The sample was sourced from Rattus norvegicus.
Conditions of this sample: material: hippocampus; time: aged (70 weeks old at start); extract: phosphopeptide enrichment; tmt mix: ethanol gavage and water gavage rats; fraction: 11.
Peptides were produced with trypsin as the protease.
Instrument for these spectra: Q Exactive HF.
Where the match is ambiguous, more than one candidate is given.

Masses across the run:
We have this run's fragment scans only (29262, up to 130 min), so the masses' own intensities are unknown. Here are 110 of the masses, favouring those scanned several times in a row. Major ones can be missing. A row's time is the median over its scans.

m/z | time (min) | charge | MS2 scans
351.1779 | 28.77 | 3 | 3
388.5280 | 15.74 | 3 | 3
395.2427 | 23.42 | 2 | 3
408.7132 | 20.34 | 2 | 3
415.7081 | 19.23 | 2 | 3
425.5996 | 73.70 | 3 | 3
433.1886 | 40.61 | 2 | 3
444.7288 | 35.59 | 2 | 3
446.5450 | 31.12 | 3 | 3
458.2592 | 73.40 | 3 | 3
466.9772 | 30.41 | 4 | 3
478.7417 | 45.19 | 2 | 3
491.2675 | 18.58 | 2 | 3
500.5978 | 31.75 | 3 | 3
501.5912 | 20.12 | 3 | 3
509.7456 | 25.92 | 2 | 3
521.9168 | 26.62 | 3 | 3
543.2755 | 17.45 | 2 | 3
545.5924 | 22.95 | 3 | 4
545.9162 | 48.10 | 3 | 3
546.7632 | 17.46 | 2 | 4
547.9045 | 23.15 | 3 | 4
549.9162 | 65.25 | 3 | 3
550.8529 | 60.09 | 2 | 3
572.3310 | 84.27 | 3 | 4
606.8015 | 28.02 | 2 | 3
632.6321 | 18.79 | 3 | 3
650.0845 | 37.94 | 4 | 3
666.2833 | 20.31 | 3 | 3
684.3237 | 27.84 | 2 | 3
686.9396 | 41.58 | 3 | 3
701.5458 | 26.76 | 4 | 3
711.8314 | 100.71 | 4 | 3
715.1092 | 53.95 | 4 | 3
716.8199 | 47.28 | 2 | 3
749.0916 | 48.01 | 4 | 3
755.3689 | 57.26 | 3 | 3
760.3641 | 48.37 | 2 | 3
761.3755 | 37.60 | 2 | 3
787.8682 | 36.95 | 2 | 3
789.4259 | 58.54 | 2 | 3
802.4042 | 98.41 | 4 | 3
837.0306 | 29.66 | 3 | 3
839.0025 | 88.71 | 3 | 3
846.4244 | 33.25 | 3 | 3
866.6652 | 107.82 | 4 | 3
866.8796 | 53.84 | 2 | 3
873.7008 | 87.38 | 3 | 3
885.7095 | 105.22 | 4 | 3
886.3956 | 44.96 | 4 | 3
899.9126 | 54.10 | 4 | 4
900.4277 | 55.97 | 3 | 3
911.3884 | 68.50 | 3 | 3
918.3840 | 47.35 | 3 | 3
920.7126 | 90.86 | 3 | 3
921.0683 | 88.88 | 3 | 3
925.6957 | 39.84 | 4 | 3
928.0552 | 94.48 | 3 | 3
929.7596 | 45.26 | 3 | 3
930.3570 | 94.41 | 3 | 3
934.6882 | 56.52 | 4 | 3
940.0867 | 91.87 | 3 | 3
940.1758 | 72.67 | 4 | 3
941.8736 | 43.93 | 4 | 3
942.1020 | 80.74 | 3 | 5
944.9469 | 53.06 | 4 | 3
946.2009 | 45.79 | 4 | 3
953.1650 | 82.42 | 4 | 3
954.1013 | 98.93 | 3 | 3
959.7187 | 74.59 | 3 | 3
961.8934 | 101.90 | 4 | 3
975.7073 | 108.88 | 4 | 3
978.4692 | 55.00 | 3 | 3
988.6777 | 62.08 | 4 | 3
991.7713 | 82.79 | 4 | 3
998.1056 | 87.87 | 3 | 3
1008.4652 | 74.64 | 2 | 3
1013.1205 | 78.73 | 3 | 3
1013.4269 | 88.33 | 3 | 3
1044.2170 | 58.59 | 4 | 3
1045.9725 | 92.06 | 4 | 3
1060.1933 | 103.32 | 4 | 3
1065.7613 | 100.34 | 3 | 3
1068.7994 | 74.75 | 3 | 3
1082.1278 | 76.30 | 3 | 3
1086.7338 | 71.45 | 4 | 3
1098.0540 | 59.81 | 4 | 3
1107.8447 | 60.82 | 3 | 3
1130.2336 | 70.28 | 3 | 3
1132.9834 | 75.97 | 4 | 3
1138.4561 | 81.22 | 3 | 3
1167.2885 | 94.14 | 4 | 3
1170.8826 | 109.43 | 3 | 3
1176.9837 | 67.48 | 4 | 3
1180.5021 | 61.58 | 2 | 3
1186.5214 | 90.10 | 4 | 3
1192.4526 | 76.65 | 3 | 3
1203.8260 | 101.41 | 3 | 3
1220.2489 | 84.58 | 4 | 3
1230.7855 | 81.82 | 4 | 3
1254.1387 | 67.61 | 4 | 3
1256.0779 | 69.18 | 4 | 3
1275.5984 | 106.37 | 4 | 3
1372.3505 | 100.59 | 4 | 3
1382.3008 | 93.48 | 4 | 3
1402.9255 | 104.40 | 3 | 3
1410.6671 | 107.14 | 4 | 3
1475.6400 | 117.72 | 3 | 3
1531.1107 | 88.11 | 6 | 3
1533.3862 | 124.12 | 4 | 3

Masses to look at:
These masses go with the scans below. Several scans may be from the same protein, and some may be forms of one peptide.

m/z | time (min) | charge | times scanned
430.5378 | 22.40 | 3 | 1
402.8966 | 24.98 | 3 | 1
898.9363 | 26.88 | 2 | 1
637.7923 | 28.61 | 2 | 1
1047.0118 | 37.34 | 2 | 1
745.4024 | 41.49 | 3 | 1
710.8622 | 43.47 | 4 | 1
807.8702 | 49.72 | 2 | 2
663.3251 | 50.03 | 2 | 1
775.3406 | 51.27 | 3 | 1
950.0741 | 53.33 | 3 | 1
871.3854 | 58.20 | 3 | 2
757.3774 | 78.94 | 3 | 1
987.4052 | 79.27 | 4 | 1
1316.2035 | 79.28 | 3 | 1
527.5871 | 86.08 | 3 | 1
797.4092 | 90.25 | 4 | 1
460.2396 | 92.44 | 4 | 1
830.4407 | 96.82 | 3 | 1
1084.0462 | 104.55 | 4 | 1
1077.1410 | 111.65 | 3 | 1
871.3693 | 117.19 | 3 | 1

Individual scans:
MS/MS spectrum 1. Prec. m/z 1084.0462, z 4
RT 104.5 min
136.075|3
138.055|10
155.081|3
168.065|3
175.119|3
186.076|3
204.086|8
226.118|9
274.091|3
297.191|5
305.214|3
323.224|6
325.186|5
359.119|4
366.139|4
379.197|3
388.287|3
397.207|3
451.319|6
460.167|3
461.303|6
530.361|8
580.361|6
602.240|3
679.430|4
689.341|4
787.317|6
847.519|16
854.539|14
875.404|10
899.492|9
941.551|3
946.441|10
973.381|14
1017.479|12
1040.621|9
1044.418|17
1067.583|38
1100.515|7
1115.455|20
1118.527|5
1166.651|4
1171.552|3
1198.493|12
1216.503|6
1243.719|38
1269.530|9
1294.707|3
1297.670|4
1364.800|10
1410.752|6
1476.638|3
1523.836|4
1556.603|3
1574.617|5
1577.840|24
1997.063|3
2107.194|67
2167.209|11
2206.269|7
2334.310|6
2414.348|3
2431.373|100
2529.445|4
Fragment annotation:
y_1: 175.119
y_8: 899.492
y_10: 1067.583
y_11: 1166.651
y_12: 1294.707
y_14: 1577.840
y_16: 2107.194
y_17: 2206.269
y_19: 2334.310
y_20: 2431.373
b_4: 787.317
b_6: 973.381
b_7: 1044.418
b_8: 1115.455
b_9: 1216.503
b_13: 1574.617
y_20-NH3: 2414.348
b_4-H3PO4: 689.341
b_6-H3PO4: 875.404
b_7-H3PO4: 946.441
b_8-H3PO4: 1017.479
b_9-H3PO4: 1118.527
b_9-H2O: 1198.493
b_10-H2O: 1269.530
b_13-H3PO4: 1476.638
b_13-H2O: 1556.603
int(PG): 155.081
int(PGA): 226.118
int(QVP): 325.186
int(ADDG): 359.119
int(PK(tmtpro)): 530.361
int(PGAVPK(tmtpro)): 854.539
int(PK(tmtpro)PWQ): 941.551
int(PK(tmtpro)PWQV): 1040.621
cleaved tag: 305.214
Peptide candidates:
* (tmtpro)-S(ph)EGEGEAATADDGAASVPGAVPK(tmtpro)PWQVPAPASEVQIR (highly likely, 90%)
Source protein: BRISC and BRCA1-A complex member 1 (Babam1, Q5XIJ6)

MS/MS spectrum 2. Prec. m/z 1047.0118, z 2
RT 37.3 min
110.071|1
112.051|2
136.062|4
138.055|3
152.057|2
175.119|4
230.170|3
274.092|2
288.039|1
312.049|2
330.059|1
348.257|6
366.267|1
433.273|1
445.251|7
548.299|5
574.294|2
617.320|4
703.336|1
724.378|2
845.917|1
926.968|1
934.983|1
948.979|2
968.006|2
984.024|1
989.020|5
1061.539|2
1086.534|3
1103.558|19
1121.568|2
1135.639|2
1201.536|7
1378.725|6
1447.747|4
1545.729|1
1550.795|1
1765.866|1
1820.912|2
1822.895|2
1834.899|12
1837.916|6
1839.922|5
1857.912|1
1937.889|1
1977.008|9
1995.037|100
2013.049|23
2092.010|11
Fragment annotation:
y_1: 175.119
y_4: 445.251
y_5: 574.294
y_6: 703.336
y_7: 1135.639
y_10: 1378.725
y_11: 1545.729
b_2: 433.273
b_3: 548.299
y_11-H3PO4: 1447.747
y_11-H3PO4++: 724.378
b_4-H3PO4: 617.320
b_10-H3PO4: 1550.795
b_13-H3PO4: 1820.912
Peptide candidates:
* (tmtpro)-GADS(ph)GGEK(tmtpro)EEGVNR (highly likely, 90%)
Source protein: Similar to RIKEN cDNA 2610029G23 (Predicted), isoform CRA_a (Pbdc1, A6IV25)

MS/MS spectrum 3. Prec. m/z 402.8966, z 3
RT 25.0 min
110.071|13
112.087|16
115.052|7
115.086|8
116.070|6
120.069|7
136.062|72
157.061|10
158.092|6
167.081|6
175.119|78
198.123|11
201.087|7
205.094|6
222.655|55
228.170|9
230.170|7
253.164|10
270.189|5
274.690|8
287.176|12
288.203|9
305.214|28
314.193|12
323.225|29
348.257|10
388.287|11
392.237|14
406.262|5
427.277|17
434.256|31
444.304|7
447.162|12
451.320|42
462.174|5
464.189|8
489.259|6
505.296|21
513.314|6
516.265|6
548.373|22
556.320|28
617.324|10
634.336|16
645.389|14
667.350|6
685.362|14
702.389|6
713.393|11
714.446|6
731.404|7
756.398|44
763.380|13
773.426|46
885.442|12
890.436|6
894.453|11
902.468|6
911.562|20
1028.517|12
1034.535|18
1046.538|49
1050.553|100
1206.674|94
Fragment annotation:
y_1: 175.119
y_3: 444.304
y_3++: 222.655
y_4++: 287.176
y_5: 702.389
y_6: 773.426
b_1: 434.256
b_2: 505.296
b_3: 634.336
b_4: 763.380
y_1-NH3: 158.092
y_2-NH3: 314.193
y_3-NH3: 427.277
y_4-NH3: 556.320
y_5-NH3: 685.362
y_6-NH3: 756.398
a_1: 406.262
precursor: 1206.674
immonium R-NH3: 112.087
cleaved tag: 305.214
Peptide candidates:
* (tmtpro)-EAEEIRR (almost certain, 98%)
Source protein: Rho guanine nucleotide exchange factor 2 (Arhgef2, Q5FVC2)

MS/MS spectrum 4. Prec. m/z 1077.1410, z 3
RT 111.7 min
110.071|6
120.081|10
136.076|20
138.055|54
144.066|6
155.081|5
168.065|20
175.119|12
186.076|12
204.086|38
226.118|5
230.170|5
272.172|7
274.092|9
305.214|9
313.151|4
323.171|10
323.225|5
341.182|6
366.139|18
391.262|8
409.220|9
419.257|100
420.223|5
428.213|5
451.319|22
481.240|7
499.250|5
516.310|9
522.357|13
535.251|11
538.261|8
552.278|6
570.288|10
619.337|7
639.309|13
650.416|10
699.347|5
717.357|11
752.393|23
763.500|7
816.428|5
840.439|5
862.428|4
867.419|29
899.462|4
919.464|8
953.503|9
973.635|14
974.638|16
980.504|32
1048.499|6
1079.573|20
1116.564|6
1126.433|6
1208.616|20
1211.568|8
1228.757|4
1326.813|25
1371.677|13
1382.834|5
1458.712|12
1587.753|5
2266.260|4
Fragment annotation:
y_1: 175.119
y_3: 409.220
y_4: 538.261
y_5: 639.309
y_6: 752.393
y_7: 867.419
y_8: 980.504
y_9: 1079.573
y_10: 1208.616
y_11: 1371.677
y_12: 1458.712
y_13: 1587.753
b_1: 419.257
b_2: 516.310
b_6: 953.503
b_7: 1116.564
a_1: 391.262
int(PQ): 226.118
int(PPQ): 323.171
int(PPPQ): 420.223
int(PPPQD): 535.251
immonium Y: 136.076
cleaved tag: 305.214
Peptide candidates:
* (tmtpro)-NPPPQDYES(ph)DDESYEVLDLTEYAR (highly likely, 95%)
* (tmtpro)-NPPPQDY(ph)ESDDESYEVLDLTEYAR (less likely, 5%)
Source protein: FUN14 domain-containing protein 1 (Fundc1, Q5BJS4)

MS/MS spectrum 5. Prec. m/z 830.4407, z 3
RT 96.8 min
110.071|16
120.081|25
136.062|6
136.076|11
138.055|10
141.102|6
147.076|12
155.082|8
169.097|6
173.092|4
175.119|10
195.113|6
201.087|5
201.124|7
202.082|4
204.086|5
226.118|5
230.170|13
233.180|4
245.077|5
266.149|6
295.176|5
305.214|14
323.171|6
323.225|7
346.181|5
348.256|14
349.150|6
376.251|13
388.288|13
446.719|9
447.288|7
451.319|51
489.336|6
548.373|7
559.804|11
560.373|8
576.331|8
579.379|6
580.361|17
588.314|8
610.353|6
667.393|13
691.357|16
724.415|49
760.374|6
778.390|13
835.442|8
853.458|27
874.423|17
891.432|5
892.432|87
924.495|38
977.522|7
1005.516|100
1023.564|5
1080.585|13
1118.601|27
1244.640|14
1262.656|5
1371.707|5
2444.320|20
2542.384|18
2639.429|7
Fragment annotation:
y_1: 451.319
y_2: 580.361
y_3: 667.393
y_4: 724.415
y_5: 853.458
y_6: 924.495
y_7: 1023.564
y_8: 1080.585
y_11: 1371.707
b_1: 376.251
b_2: 447.288
b_3: 576.331
b_4: 691.357
b_5: 778.390
b_6: 892.432
b_7: 1005.516
b_8: 1118.601
b_10: 1262.656
y_5-H2O: 835.442
b_5-H2O: 760.374
b_6-H2O: 874.423
b_10-H2O: 1244.640
a_1: 348.256
a_7: 977.522
int(AE-CO): 173.092
int(AE): 201.087
int(IS): 201.124
int(SN): 202.082
int(ED): 245.077
int(SGFG): 349.150
immonium F: 120.081
cleaved tag: 305.214
Peptide candidates:
* (tmtpro)-AAEDSNLISGFGVAEGSEK(tmtpro) (almost certain, 99%)
Source protein: AP2-associated protein kinase 1 (Aak1, P0C1X8)

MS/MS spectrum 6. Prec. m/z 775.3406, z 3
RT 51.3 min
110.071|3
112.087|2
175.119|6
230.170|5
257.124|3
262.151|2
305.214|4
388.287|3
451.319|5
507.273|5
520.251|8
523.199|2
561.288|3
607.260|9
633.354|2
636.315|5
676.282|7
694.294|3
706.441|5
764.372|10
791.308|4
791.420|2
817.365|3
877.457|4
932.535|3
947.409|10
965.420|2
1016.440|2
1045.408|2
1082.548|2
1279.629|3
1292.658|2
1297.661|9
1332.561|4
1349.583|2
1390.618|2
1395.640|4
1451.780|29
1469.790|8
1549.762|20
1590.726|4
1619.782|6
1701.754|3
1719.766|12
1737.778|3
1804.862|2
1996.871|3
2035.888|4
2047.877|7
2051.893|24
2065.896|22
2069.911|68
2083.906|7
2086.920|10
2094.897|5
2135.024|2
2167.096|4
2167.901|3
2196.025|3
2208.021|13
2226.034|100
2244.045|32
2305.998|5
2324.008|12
Fragment annotation:
y_1: 175.119
y_2: 262.151
y_5: 607.260
y_8++: 523.199
b_2: 507.273
b_3: 636.315
b_4: 764.372
b_5: 877.457
b_9: 1279.629
y_6-H3PO4: 676.282
y_7-H3PO4: 791.308
y_8-H3PO4: 947.409
y_12-H3PO4: 1349.583
y_14-H3PO4: 1590.726
y_15-H3PO4: 1719.766
b_12-H3PO4: 1619.782
b_14-H3PO4: 1804.862
precursor: 2324.008
immonium R-NH3: 112.087
cleaved tag: 305.214
Peptide candidates:
* (tmtpro)-SDEQLSSLDRDS(ph)GQC(cam)SR (highly likely, 90%)
Source protein: Rap guanine nucleotide exchange factor 1 (Rapgef1, A0A8I6A6H6)

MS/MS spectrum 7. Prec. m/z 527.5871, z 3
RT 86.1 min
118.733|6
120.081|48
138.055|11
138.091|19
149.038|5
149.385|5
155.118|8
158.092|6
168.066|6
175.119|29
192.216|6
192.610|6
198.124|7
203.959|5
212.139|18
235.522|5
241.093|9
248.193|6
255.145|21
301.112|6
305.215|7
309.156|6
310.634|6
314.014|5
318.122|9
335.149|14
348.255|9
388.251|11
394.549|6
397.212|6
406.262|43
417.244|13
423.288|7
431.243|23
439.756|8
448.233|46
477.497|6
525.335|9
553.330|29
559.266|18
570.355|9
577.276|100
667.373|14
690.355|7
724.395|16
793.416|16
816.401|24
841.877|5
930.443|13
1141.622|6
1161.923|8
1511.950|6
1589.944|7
Fragment annotation:
y_1: 175.119
y_2: 335.149
y_3: 448.233
y_4: 577.276
y_5: 690.355
b_1: 406.262
b_2: 553.330
b_3: 667.373
b_4: 724.395
y_1-NH3: 158.092
y_2-NH3: 318.122
y_4-H2O: 559.266
y_7-H3PO4: 816.401
y_8-H3PO4: 930.443
b_5-H3PO4: 793.416
a_2: 525.335
immonium F: 120.081
cleaved tag: 305.215
Peptide candidates:
* (tmtpro)-TFNGS(ph)IELC(cam)R (almost certain, 99%)
Source protein: Rho guanine nucleotide exchange factor 2 (Arhgef2, Q5FVC2)

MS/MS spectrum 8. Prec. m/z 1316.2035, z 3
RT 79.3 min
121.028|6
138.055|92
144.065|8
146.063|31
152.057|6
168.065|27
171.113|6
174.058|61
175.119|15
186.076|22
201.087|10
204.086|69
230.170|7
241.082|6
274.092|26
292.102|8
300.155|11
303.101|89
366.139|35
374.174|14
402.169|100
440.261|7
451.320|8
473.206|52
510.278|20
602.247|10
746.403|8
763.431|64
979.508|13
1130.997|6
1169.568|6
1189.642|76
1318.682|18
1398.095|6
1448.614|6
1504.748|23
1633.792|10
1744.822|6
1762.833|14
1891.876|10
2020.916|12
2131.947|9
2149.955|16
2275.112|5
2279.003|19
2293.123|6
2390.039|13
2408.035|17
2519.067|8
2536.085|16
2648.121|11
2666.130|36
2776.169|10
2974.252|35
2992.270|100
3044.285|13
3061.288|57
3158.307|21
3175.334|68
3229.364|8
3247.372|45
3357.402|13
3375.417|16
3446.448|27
Fragment annotation:
y_1: 175.119
y_4: 510.278
y_6: 763.431
y_8: 979.508
y_10: 1189.642
y_11: 1318.682
y_13: 1504.748
y_14: 1633.792
y_15: 1762.833
y_16: 1891.876
y_17: 2020.916
y_18: 2149.955
y_19: 2279.003
y_20: 2408.035
y_22: 2666.130
y_23++: 1398.095
y_24++: 1448.614
b_1: 174.058
b_2: 303.101
b_3: 402.169
b_4: 473.206
b_5: 602.247
y_6-NH3: 746.403
y_15-H2O: 1744.822
y_18-H2O: 2131.947
y_19-H2O++: 1130.997
y_20-H2O: 2390.039
y_21-H2O: 2519.067
y_22-H2O: 2648.121
y_28-H3PO4: 3247.372
a_1: 146.063
a_3: 374.174
int(VA): 171.113
int(AE): 201.087
int(EVA): 300.155
Peptide candidates:
* (ac)-MEVAEANS(ph)PTEEEEEEEEEEGEEPISEPRPHTR (almost certain, 98%)
Source protein: BRISC and BRCA1-A complex member 1 (Babam1, Q5XIJ6)

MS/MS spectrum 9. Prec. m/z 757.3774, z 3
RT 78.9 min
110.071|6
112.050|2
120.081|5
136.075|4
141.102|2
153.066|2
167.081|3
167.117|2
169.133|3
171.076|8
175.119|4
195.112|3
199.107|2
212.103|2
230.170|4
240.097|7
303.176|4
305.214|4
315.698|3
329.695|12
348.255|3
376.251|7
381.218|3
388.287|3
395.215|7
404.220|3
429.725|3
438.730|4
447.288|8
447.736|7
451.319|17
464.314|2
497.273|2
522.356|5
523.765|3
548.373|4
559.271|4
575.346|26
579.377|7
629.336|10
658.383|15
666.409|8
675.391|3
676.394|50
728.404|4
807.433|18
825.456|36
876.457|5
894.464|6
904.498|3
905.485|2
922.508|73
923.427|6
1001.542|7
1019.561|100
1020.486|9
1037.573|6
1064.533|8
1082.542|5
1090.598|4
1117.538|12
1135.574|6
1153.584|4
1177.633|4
Fragment annotation:
y_1: 175.119
y_2: 303.176
y_8: 923.427
y_9: 1020.486
y_10: 1117.538
y_10++: 559.271
b_1: 376.251
b_2: 447.288
b_3: 575.346
b_4: 676.394
b_5: 807.433
b_6: 894.464
b_8: 1082.542
b_9: 1153.584
y_6-H3PO4: 629.336
y_7-H3PO4: 728.404
y_8-H3PO4: 825.456
y_9-H3PO4: 922.508
y_10-H3PO4: 1019.561
y_11-H3PO4: 1090.598
y_12-H3PO4: 1177.633
b_4-H2O: 658.383
b_6-H2O: 876.457
b_8-H2O: 1064.533
b_9-H2O: 1135.574
a_1: 348.255
int(PP-CO): 167.117
int(PP): 195.112
cleaved tag: 305.214
Peptide candidates:
* (tmtpro)-AAQTMSTSAPPPVGS(ph)LSQR (about even, 55%)
* (tmtpro)-AAQTMSTSAPPPVGSLS(ph)QR (about even, 45%)
Source protein: Voltage-dependent L-type calcium channel subunit alpha-1D (Cacna1d, P27732)

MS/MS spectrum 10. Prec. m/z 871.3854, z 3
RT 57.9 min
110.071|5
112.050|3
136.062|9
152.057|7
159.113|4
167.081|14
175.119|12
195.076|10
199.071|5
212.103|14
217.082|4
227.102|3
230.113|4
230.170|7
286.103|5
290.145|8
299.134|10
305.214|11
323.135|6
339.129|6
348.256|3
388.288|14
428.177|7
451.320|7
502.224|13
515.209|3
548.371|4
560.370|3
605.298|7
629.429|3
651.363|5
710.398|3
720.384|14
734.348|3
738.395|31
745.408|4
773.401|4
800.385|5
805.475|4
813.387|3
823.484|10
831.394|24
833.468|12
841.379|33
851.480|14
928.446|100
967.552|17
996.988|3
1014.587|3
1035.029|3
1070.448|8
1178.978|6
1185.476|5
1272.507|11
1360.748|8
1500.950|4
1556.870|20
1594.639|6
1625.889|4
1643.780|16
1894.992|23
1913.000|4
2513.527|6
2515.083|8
Fragment annotation:
y_1: 175.119
y_2: 290.145
y_4: 502.224
y_7: 841.379
y_10: 1070.448
y_11: 1185.476
y_12: 1272.507
b_4: 651.363
b_5: 738.395
b_6: 851.480
b_5-H2O: 720.384
b_6-H2O: 833.468
a_5: 710.398
a_6: 823.484
int(PQSD): 428.177
cleaved tag: 305.214
Peptide candidates:
* (tmtpro)-GSTTSIPS(ph)PQSDGGDPNQPDDR (highly likely, 90%)
Source protein: Nucleotidyltransferase MB21D2 (Mb21d2, D4ACS3)

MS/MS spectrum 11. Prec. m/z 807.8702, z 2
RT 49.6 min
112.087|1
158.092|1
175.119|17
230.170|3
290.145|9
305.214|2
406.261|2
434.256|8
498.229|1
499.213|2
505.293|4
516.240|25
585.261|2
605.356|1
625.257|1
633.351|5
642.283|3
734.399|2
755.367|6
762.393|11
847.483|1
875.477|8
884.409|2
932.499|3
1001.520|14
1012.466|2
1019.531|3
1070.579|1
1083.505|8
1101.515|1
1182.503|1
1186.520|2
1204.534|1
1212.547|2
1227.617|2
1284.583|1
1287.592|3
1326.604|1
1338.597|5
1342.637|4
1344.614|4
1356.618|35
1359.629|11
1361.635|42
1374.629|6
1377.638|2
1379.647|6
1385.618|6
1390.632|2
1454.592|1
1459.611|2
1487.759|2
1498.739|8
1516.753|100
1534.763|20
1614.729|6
Fragment annotation:
y_1: 175.119
y_2: 290.145
y_4: 516.240
b_1: 434.256
b_2: 505.293
b_3: 633.351
b_4: 762.393
b_5: 875.477
b_6: 932.499
y_1-NH3: 158.092
y_4-H2O: 498.229
y_4-NH3: 499.213
y_5-H3PO4: 585.261
y_6-H3PO4: 642.283
y_7-H3PO4: 755.367
y_8-H3PO4: 884.409
y_9-H3PO4: 1012.466
y_10-H3PO4: 1083.505
b_7-H3PO4: 1001.520
b_9-H3PO4: 1227.617
b_10-H3PO4: 1342.637
a_1: 406.261
a_3: 605.356
a_4: 734.399
a_5: 847.483
precursor: 1614.729
immonium R-NH3: 112.087
cleaved tag: 305.214
Peptide candidates:
* (tmtpro)-EAQELGS(ph)PEDR (almost certain, 99%)
Source protein: Rho guanine nucleotide exchange factor 2 (Arhgef2, Q5FVC2)

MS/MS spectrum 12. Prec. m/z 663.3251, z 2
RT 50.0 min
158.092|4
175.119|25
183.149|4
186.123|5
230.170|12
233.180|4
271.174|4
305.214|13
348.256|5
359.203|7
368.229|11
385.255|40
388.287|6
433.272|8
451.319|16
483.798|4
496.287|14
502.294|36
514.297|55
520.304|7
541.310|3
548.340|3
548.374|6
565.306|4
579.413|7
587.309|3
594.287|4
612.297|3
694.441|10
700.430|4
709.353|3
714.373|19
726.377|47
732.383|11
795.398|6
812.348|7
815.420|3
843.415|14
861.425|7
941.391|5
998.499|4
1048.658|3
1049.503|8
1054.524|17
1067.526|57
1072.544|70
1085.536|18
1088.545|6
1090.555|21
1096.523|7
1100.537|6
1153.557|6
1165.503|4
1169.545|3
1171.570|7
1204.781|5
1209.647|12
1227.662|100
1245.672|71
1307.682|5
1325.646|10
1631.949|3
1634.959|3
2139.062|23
Fragment annotation:
y_1: 175.119
y_3: 385.255
y_4: 514.297
y_6: 726.377
b_1: 433.272
b_4: 812.348
b_5: 941.391
y_1-NH3: 158.092
y_2-NH3: 271.174
y_3-NH3: 368.229
y_4-H2O: 496.287
y_5-NH3: 612.297
y_6-NH3: 709.353
y_7-H3PO4: 795.398
b_2-H3PO4: 502.294
b_4-H3PO4: 714.373
b_5-H3PO4: 843.415
precursor: 1325.646
cleaved tag: 305.214
Peptide candidates:
* (tmtpro)-QS(ph)PDEPLR (almost certain, 99%)
Source protein: TAR DNA-binding protein 43 (Tardbp, A0A8I6GLU8)

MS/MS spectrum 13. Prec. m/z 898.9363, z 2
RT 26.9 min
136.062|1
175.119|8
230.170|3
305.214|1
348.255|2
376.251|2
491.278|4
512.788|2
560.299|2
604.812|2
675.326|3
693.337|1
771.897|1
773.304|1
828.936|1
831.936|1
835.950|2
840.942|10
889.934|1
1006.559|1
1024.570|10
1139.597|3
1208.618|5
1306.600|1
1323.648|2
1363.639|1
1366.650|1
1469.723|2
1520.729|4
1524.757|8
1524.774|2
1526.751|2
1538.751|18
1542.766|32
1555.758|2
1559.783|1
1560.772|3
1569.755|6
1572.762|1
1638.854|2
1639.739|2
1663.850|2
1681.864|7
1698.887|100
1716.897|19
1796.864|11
Fragment annotation:
y_1: 175.119
y_6: 1024.570
y_6++: 512.788
y_7: 1139.597
y_8: 1306.600
b_1: 376.251
b_2: 491.278
b_4: 773.304
y_6-H2O: 1006.559
y_8-H3PO4: 1208.618
y_8-H3PO4++: 604.812
y_9-H3PO4: 1323.648
b_3-H3PO4: 560.299
b_4-H3PO4: 675.326
b_9-H3PO4: 1524.774
a_1: 348.255
precursor-H2O++: 889.934
precursor: 1796.864
cleaved tag: 305.214
Peptide candidates:
* (tmtpro)-ADS(ph)DSSQK(tmtpro)DR (almost certain, 99%)
Source protein: Rho guanine nucleotide exchange factor 2 (Arhgef2, Q5FVC2)

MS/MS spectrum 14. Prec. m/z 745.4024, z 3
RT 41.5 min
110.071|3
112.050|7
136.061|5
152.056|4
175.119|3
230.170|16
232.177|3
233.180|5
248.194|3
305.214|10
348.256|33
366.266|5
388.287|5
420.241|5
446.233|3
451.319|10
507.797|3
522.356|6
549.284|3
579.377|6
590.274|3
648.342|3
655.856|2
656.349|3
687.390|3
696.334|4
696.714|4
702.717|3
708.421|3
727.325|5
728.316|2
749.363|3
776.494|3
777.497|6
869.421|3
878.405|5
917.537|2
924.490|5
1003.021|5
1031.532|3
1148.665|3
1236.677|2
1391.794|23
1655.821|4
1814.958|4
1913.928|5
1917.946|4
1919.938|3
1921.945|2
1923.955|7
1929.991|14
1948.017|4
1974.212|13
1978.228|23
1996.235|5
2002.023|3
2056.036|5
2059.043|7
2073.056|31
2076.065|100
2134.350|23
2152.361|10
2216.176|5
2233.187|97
Fragment annotation:
y_2: 579.377
y_3: 708.421
y_5: 924.490
y_10: 1814.958
b_1: 420.241
b_2: 549.284
b_4: 749.363
b_5: 878.405
b_6++: 655.856
b_9: 1655.821
cleaved tag: 305.214
Peptide candidates:
* (tmtpro)-DEAEEK(tmtpro)SEEK(tmtpro)Q (highly likely, 90%)
Source protein: RAN binding protein 1 (Ranbp1, D4A2G9)

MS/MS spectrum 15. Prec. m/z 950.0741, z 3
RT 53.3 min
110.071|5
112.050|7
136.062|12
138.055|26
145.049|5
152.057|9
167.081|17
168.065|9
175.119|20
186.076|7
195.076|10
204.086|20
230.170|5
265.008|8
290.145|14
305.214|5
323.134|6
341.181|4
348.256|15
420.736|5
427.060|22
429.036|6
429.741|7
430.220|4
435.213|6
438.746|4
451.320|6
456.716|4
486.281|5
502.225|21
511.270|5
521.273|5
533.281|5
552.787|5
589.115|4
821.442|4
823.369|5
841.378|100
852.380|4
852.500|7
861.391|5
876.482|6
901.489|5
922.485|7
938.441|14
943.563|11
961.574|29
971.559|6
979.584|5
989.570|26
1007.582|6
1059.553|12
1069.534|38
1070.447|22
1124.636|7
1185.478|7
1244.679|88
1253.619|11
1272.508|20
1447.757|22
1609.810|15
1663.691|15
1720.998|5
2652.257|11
Fragment annotation:
y_1: 175.119
y_2: 290.145
y_4: 502.225
y_7: 841.378
y_10: 1070.447
y_11: 1185.478
y_12: 1272.508
y_7-H2O: 823.369
y_16-H3PO4: 1663.691
b_5-H2O++: 435.213
b_6-H3PO4: 876.482
b_6-H3PO4++: 438.746
b_7-H3PO4: 989.570
b_7-H2O: 1069.534
b_9-H3PO4: 1253.619
cleaved tag: 305.214
Peptide candidates:
* (tmtpro)-RGS(ph)TTSIPS(ph)PQSDGGDPNQPDDR (less likely, 30%)
* (tmtpro)-RGSTT(ph)SIPS(ph)PQSDGGDPNQPDDR (less likely, 25%)
* (tmtpro)-RGST(ph)TSIPS(ph)PQSDGGDPNQPDDR (less likely, 20%)
* (tmtpro)-RGSTTS(ph)IPS(ph)PQSDGGDPNQPDDR (less likely, 15%)
Source protein: Nucleotidyltransferase MB21D2 (Mb21d2, D4ACS3)

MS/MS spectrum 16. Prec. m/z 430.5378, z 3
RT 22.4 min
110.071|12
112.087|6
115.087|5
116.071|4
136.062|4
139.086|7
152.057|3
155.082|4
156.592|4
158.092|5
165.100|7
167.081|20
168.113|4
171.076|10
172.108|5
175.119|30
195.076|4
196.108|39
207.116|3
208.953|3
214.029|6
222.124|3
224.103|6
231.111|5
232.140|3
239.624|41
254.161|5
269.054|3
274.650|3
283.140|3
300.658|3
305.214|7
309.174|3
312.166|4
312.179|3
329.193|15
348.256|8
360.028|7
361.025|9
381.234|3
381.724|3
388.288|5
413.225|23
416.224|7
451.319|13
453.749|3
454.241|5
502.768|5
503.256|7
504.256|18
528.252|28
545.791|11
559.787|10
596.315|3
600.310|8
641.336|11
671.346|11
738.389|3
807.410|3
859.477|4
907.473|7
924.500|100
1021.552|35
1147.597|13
Fragment annotation:
y_1: 175.119
y_2: 232.140
y_3: 329.193
y_3++: 165.100
y_4: 416.224
y_5: 503.256
y_1-NH3: 158.092
y_3-NH3: 312.166
immonium R-NH3: 112.087
cleaved tag: 305.214
y_5 iso1: 504.256
Peptide candidates:
* (tmtpro)-EGS(ph)AGSSPGR as its M+1 isotope (about even, 40%)
Source protein: non-specific serine/threonine protein kinase (Stk4, A0A8I5Y708), if the peptide is right

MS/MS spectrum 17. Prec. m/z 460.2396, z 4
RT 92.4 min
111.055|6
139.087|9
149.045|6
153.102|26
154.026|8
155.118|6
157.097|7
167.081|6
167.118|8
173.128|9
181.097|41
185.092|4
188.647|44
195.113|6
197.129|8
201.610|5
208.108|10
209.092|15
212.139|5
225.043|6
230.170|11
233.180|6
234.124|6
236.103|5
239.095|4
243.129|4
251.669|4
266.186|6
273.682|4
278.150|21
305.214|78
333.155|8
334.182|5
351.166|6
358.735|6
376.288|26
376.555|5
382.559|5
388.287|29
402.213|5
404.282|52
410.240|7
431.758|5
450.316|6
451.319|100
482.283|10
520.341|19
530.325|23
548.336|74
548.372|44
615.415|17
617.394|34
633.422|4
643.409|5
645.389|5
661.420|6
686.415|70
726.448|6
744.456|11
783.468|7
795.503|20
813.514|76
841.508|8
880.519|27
Fragment annotation:
y_1: 451.319
y_2: 548.372
b_1: 404.282
b_3: 548.336
b_4: 661.420
y_3-H3PO4: 617.394
b_3-H2O: 530.325
b_4-H2O: 643.409
b_5-H3PO4: 744.456
b_6-H3PO4: 841.508
a_1: 376.288
a_3: 520.341
a_4: 633.422
cleaved tag: 305.214
Peptide candidates:
* (tmtpro)-VGSLT(ph)PPSS(ph)PK(tmtpro) (more likely than not, 75%)
* (tmtpro)-VGSLTPPS(ph)S(ph)PK(tmtpro) (less likely, 15%)
* (tmtpro)-VGSLT(ph)PPS(ph)SPK(tmtpro) (less likely, 10%)
Source protein: AP2-associated protein kinase 1 (Aak1, P0C1X8)

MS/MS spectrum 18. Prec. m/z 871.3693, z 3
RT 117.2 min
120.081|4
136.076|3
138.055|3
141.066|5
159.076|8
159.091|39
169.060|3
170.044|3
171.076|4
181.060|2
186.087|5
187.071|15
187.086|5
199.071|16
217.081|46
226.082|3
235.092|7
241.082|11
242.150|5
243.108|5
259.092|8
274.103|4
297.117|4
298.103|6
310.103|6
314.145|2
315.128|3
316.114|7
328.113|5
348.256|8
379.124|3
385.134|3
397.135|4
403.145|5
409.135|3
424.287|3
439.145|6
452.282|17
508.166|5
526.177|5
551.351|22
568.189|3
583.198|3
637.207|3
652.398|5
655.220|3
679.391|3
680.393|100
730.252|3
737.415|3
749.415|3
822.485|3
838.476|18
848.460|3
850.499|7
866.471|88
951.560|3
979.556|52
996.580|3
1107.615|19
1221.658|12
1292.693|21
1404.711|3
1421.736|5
Fragment annotation:
y_2: 235.092
b_1: 452.282
b_2: 551.351
b_3: 680.393
b_4: 866.471
b_5: 979.556
b_6: 1107.615
b_7: 1221.658
b_8: 1292.693
b_9: 1421.736
y_2-H2O: 217.081
y_4-H2O: 403.145
b_4-H2O: 848.460
b_9-NH3: 1404.711
a_1: 424.287
a_3: 652.398
a_4: 838.476
a_5: 951.560
int(EG-CO): 159.076
int(EG-H2O): 169.060
int(NA): 186.087
int(EG): 187.071
int(EE-H2O): 241.082
int(LQ): 242.150
int(QN): 243.108
int(EE): 259.092
int(SEG): 274.103
int(NAE-H2O): 297.117
int(EGE-H2O): 298.103
int(QNA): 314.145
int(NAE): 315.128
int(EGE): 316.114
immonium F: 120.081
immonium W: 159.091
Peptide candidates:
* (tmtpro)-FVEWLQNAEEES(ph)ESEGEES (about even, 50%)
* (tmtpro)-FVEWLQNAEEESES(ph)EGEES (about even, 45%)
Source protein: eIF5-mimic protein 1 (Bzw2, Q9WTT7)

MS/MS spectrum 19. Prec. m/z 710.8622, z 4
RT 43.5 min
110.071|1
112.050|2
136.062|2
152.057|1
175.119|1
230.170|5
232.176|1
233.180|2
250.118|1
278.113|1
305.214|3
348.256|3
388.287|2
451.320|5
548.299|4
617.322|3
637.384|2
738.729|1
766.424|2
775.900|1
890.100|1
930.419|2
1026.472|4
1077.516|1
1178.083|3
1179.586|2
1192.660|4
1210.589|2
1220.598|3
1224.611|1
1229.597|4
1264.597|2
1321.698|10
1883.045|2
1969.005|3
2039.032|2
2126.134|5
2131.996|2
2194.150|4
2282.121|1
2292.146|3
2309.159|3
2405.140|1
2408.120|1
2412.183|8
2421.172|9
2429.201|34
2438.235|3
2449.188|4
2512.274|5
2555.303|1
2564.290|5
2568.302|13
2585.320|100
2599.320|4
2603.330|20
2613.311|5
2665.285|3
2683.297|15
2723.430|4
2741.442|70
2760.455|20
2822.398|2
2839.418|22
Relative to scan 2, the neutral mass is about 747.41 Da heavier. The peaks in common include scan 2's b_3. Moved by the same mass: that scan's y_4 to 1192.660 (y_8 here), y_5 to 1321.698 (y_9 here), y_7 to 1883.045 (y_11 here), y_10 to 2126.134 (y_14 here).
Fragment annotation:
y_1: 451.320
y_3: 637.384
y_4: 766.424
y_8: 1192.660
y_9: 1321.698
y_11: 1883.045
y_14: 2126.134
b_3: 548.299
b_4-H3PO4: 617.322
b_10-H3PO4++: 775.900
b_17-H3PO4: 2292.146
cleaved tag: 305.214
Peptide candidates:
* (tmtpro)-GADS(ph)GGEK(tmtpro)EEGVNREGEK(tmtpro) (highly likely, 90%)
Source protein: Similar to RIKEN cDNA 2610029G23 (Predicted), isoform CRA_a (Pbdc1, A6IV25)

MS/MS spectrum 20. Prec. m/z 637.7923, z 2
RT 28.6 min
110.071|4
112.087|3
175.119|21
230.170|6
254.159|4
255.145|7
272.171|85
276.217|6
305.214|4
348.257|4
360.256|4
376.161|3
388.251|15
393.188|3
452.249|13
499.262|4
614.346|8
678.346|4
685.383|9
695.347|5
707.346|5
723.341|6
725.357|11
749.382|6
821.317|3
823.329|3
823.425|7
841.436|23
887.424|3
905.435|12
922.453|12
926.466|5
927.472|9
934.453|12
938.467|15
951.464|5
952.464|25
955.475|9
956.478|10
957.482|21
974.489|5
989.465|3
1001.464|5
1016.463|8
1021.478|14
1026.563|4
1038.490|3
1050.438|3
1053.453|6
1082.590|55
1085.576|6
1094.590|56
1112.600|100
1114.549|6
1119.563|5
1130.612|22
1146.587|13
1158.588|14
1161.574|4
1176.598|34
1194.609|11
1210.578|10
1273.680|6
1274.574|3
Fragment annotation:
y_1: 175.119
y_2: 272.171
y_7: 823.329
b_1: 452.249
b_3: 678.346
b_4: 749.382
y_2-H2O: 254.159
y_2-NH3: 255.145
y_5-H3PO4: 499.262
y_7-H3PO4: 725.357
b_3-CH4SO: 614.346
b_4-CH4SO: 685.383
b_6-H3PO4: 905.435
precursor: 1274.574
immonium R-NH3: 112.087
cleaved tag: 305.214
Peptide candidates:
* (tmtpro)-M(ox)PEASS(ph)PR (highly likely, 95%)
Source protein: Monoglyceride lipase (Mgll, Q8R431)

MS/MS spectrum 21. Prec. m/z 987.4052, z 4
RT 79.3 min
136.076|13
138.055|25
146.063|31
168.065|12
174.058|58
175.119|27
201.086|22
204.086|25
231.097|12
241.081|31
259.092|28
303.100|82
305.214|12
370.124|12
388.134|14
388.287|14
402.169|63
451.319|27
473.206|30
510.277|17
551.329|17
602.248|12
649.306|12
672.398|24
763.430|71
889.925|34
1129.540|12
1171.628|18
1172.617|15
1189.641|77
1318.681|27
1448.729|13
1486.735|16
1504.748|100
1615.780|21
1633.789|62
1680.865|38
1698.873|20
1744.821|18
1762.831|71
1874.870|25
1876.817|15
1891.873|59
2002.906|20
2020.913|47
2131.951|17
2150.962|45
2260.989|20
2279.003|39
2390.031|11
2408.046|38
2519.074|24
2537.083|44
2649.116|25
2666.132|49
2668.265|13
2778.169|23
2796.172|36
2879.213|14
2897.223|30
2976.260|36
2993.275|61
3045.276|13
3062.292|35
Same neutral mass as scan 8, at another charge and at about the same time. Recurring here: scan 8's y_13, y_14, y_15, y_16, y_17, y_19, y_20 and y_22.
Fragment annotation:
y_1: 175.119
y_4: 510.277
y_6: 763.430
y_10: 1189.641
y_11: 1318.681
y_13: 1504.748
y_14: 1633.789
y_15: 1762.831
y_16: 1891.873
y_17: 2020.913
y_19: 2279.003
y_20: 2408.046
y_21: 2537.083
y_22: 2666.132
y_25: 2993.275
b_1: 174.058
b_2: 303.100
b_3: 402.169
b_4: 473.206
b_5: 602.248
y_10-H2O: 1171.628
y_10-NH3: 1172.617
y_13-H2O: 1486.735
y_14-H2O: 1615.780
y_15-H2O: 1744.821
y_17-H2O: 2002.906
y_18-H2O: 2131.951
y_19-H2O: 2260.989
y_20-H2O: 2390.031
y_21-H2O: 2519.074
y_22-NH3: 2649.116
y_24-NH3: 2879.213
y_25-NH3: 2976.260
y_26-H3PO4: 3062.292
a_1: 146.063
int(AE): 201.086
int(TE): 231.097
int(EE-H2O): 241.081
int(EE): 259.092
int(EEE-H2O): 370.124
int(EEE): 388.134
Peptide candidates:
* (ac)-MEVAEANS(ph)PTEEEEEEEEEEGEEPISEPRPHTR (almost certain, 98%)
Source protein: BRISC and BRCA1-A complex member 1 (Babam1, Q5XIJ6)

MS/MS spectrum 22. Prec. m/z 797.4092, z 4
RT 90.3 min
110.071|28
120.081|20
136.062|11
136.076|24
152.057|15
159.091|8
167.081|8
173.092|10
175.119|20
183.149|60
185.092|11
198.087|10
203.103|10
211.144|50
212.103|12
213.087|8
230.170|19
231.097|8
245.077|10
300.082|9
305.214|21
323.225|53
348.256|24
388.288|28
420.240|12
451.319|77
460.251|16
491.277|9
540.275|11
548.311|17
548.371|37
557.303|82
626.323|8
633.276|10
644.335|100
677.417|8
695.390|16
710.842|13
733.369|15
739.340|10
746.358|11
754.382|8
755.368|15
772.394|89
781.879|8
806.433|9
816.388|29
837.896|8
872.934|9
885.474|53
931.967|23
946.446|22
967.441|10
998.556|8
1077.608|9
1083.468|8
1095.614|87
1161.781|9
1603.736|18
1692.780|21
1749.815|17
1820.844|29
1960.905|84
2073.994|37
Fragment annotation:
y_1: 175.119
y_4: 460.251
y_5: 557.303
y_6: 644.335
y_7: 772.394
y_8: 885.474
y_9: 998.556
y_10: 1095.614
y_10++: 548.311
b_13: 1692.780
b_14: 1749.815
b_15: 1820.844
b_16++: 946.446
y_5-NH3: 540.275
y_6-H2O: 626.323
y_7-H2O: 754.382
y_7-NH3: 755.368
y_10-H2O: 1077.608
b_12-H2O: 1603.736
b_13-H2O++: 837.896
b_17-H2O: 1960.905
b_18-H2O: 2073.994
int(SP-H2O): 167.081
int(TA): 173.092
int(LP-CO): 183.149
int(SP): 185.092
int(LP): 211.144
immonium H: 110.071
cleaved tag: 305.214
Peptide candidates:
* (tmtpro)-NS(ph)QPHSPTSSLTAGAASLPLLQSPPSTR (about even, 50%)
* (tmtpro)-NSQPHS(ph)PTSSLTAGAASLPLLQSPPSTR (less likely, 35%)
Source protein: Angiomotin (Amot, A0A0G2JX94)

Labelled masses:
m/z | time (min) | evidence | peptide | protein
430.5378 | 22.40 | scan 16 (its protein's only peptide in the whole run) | (tmtpro)-EGS(ph)AGSSPGR as its M+1 isotope (only a guess) | Stk4, if the peptide is right (rests on one peptide)
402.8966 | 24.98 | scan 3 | (tmtpro)-EAEEIRR | Arhgef2
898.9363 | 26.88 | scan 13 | (tmtpro)-ADS(ph)DSSQK(tmtpro)DR | Arhgef2
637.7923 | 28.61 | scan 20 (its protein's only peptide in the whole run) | (tmtpro)-M(ox)PEASS(ph)PR | Mgll (rests on one peptide)
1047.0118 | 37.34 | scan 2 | (tmtpro)-GADS(ph)GGEK(tmtpro)EEGVNR | Pbdc1
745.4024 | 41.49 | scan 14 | (tmtpro)-DEAEEK(tmtpro)SEEK(tmtpro)Q | Ranbp1
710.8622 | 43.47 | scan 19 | (tmtpro)-GADS(ph)GGEK(tmtpro)EEGVNREGEK(tmtpro) | Pbdc1
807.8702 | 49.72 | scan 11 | (tmtpro)-EAQELGS(ph)PEDR | Arhgef2
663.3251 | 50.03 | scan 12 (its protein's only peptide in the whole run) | (tmtpro)-QS(ph)PDEPLR | Tardbp (rests on one peptide)
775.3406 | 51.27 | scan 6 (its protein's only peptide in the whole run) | (tmtpro)-SDEQLSSLDRDS(ph)GQC(cam)SR | Rapgef1 (rests on one peptide)
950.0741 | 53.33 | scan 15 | (tmtpro)-RGS(ph)TTSIPS(ph)PQSDGGDPNQPDDR (site uncertain) | Mb21d2
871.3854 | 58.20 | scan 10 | (tmtpro)-GSTTSIPS(ph)PQSDGGDPNQPDDR | Mb21d2
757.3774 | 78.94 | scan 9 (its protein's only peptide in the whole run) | (tmtpro)-AAQTMSTSAPPPVGS(ph)LSQR (site uncertain) | Cacna1d (rests on one peptide)
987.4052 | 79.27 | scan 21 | (ac)-MEVAEANS(ph)PTEEEEEEEEEEGEEPISEPRPHTR | Babam1
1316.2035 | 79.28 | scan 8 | (ac)-MEVAEANS(ph)PTEEEEEEEEEEGEEPISEPRPHTR | Babam1
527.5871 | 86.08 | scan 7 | (tmtpro)-TFNGS(ph)IELC(cam)R | Arhgef2
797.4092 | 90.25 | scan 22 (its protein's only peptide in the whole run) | (tmtpro)-NS(ph)QPHSPTSSLTAGAASLPLLQSPPSTR (site uncertain) | Amot (rests on one peptide)
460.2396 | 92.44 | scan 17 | (tmtpro)-VGSLT(ph)PPSS(ph)PK(tmtpro) (site uncertain) | Aak1
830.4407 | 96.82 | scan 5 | (tmtpro)-AAEDSNLISGFGVAEGSEK(tmtpro) | Aak1
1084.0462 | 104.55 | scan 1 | (tmtpro)-S(ph)EGEGEAATADDGAASVPGAVPK(tmtpro)PWQVPAPASEVQIR | Babam1
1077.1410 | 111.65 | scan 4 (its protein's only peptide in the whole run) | (tmtpro)-NPPPQDYES(ph)DDESYEVLDLTEYAR (site uncertain) | Fundc1 (rests on one peptide)
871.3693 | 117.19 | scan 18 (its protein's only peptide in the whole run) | (tmtpro)-FVEWLQNAEEES(ph)ESEGEES (site uncertain) | Bzw2 (rests on one peptide)

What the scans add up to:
- Scans 1, 8 and 21: 2 peptides of BRISC and BRCA1-A complex member 1 (Babam1, Q5XIJ6). These scans cover residues 1-33 and 54-90 of its 334 residues.
- Scans 2 and 19: 2 peptides of Similar to RIKEN cDNA 2610029G23 (Predicted), isoform CRA_a (Pbdc1, A6IV25). These scans cover residues 181-198 of its 198 residues.
- Scans 3, 7, 11 and 13: 4 peptides of Rho guanine nucleotide exchange factor 2 (Arhgef2, Q5FVC2). These scans cover residues 706-725, 851-857 and 925-935 of its 985 residues.
- Scans 5 and 17: 2 peptides of AP2-associated protein kinase 1 (Aak1, P0C1X8). These scans cover residues 617-627 and 895-913 of its 962 residues.
- Scans 10 and 15: 2 peptides of Nucleotidyltransferase MB21D2 (Mb21d2, D4ACS3). These scans cover residues 431-453 of its 491 residues.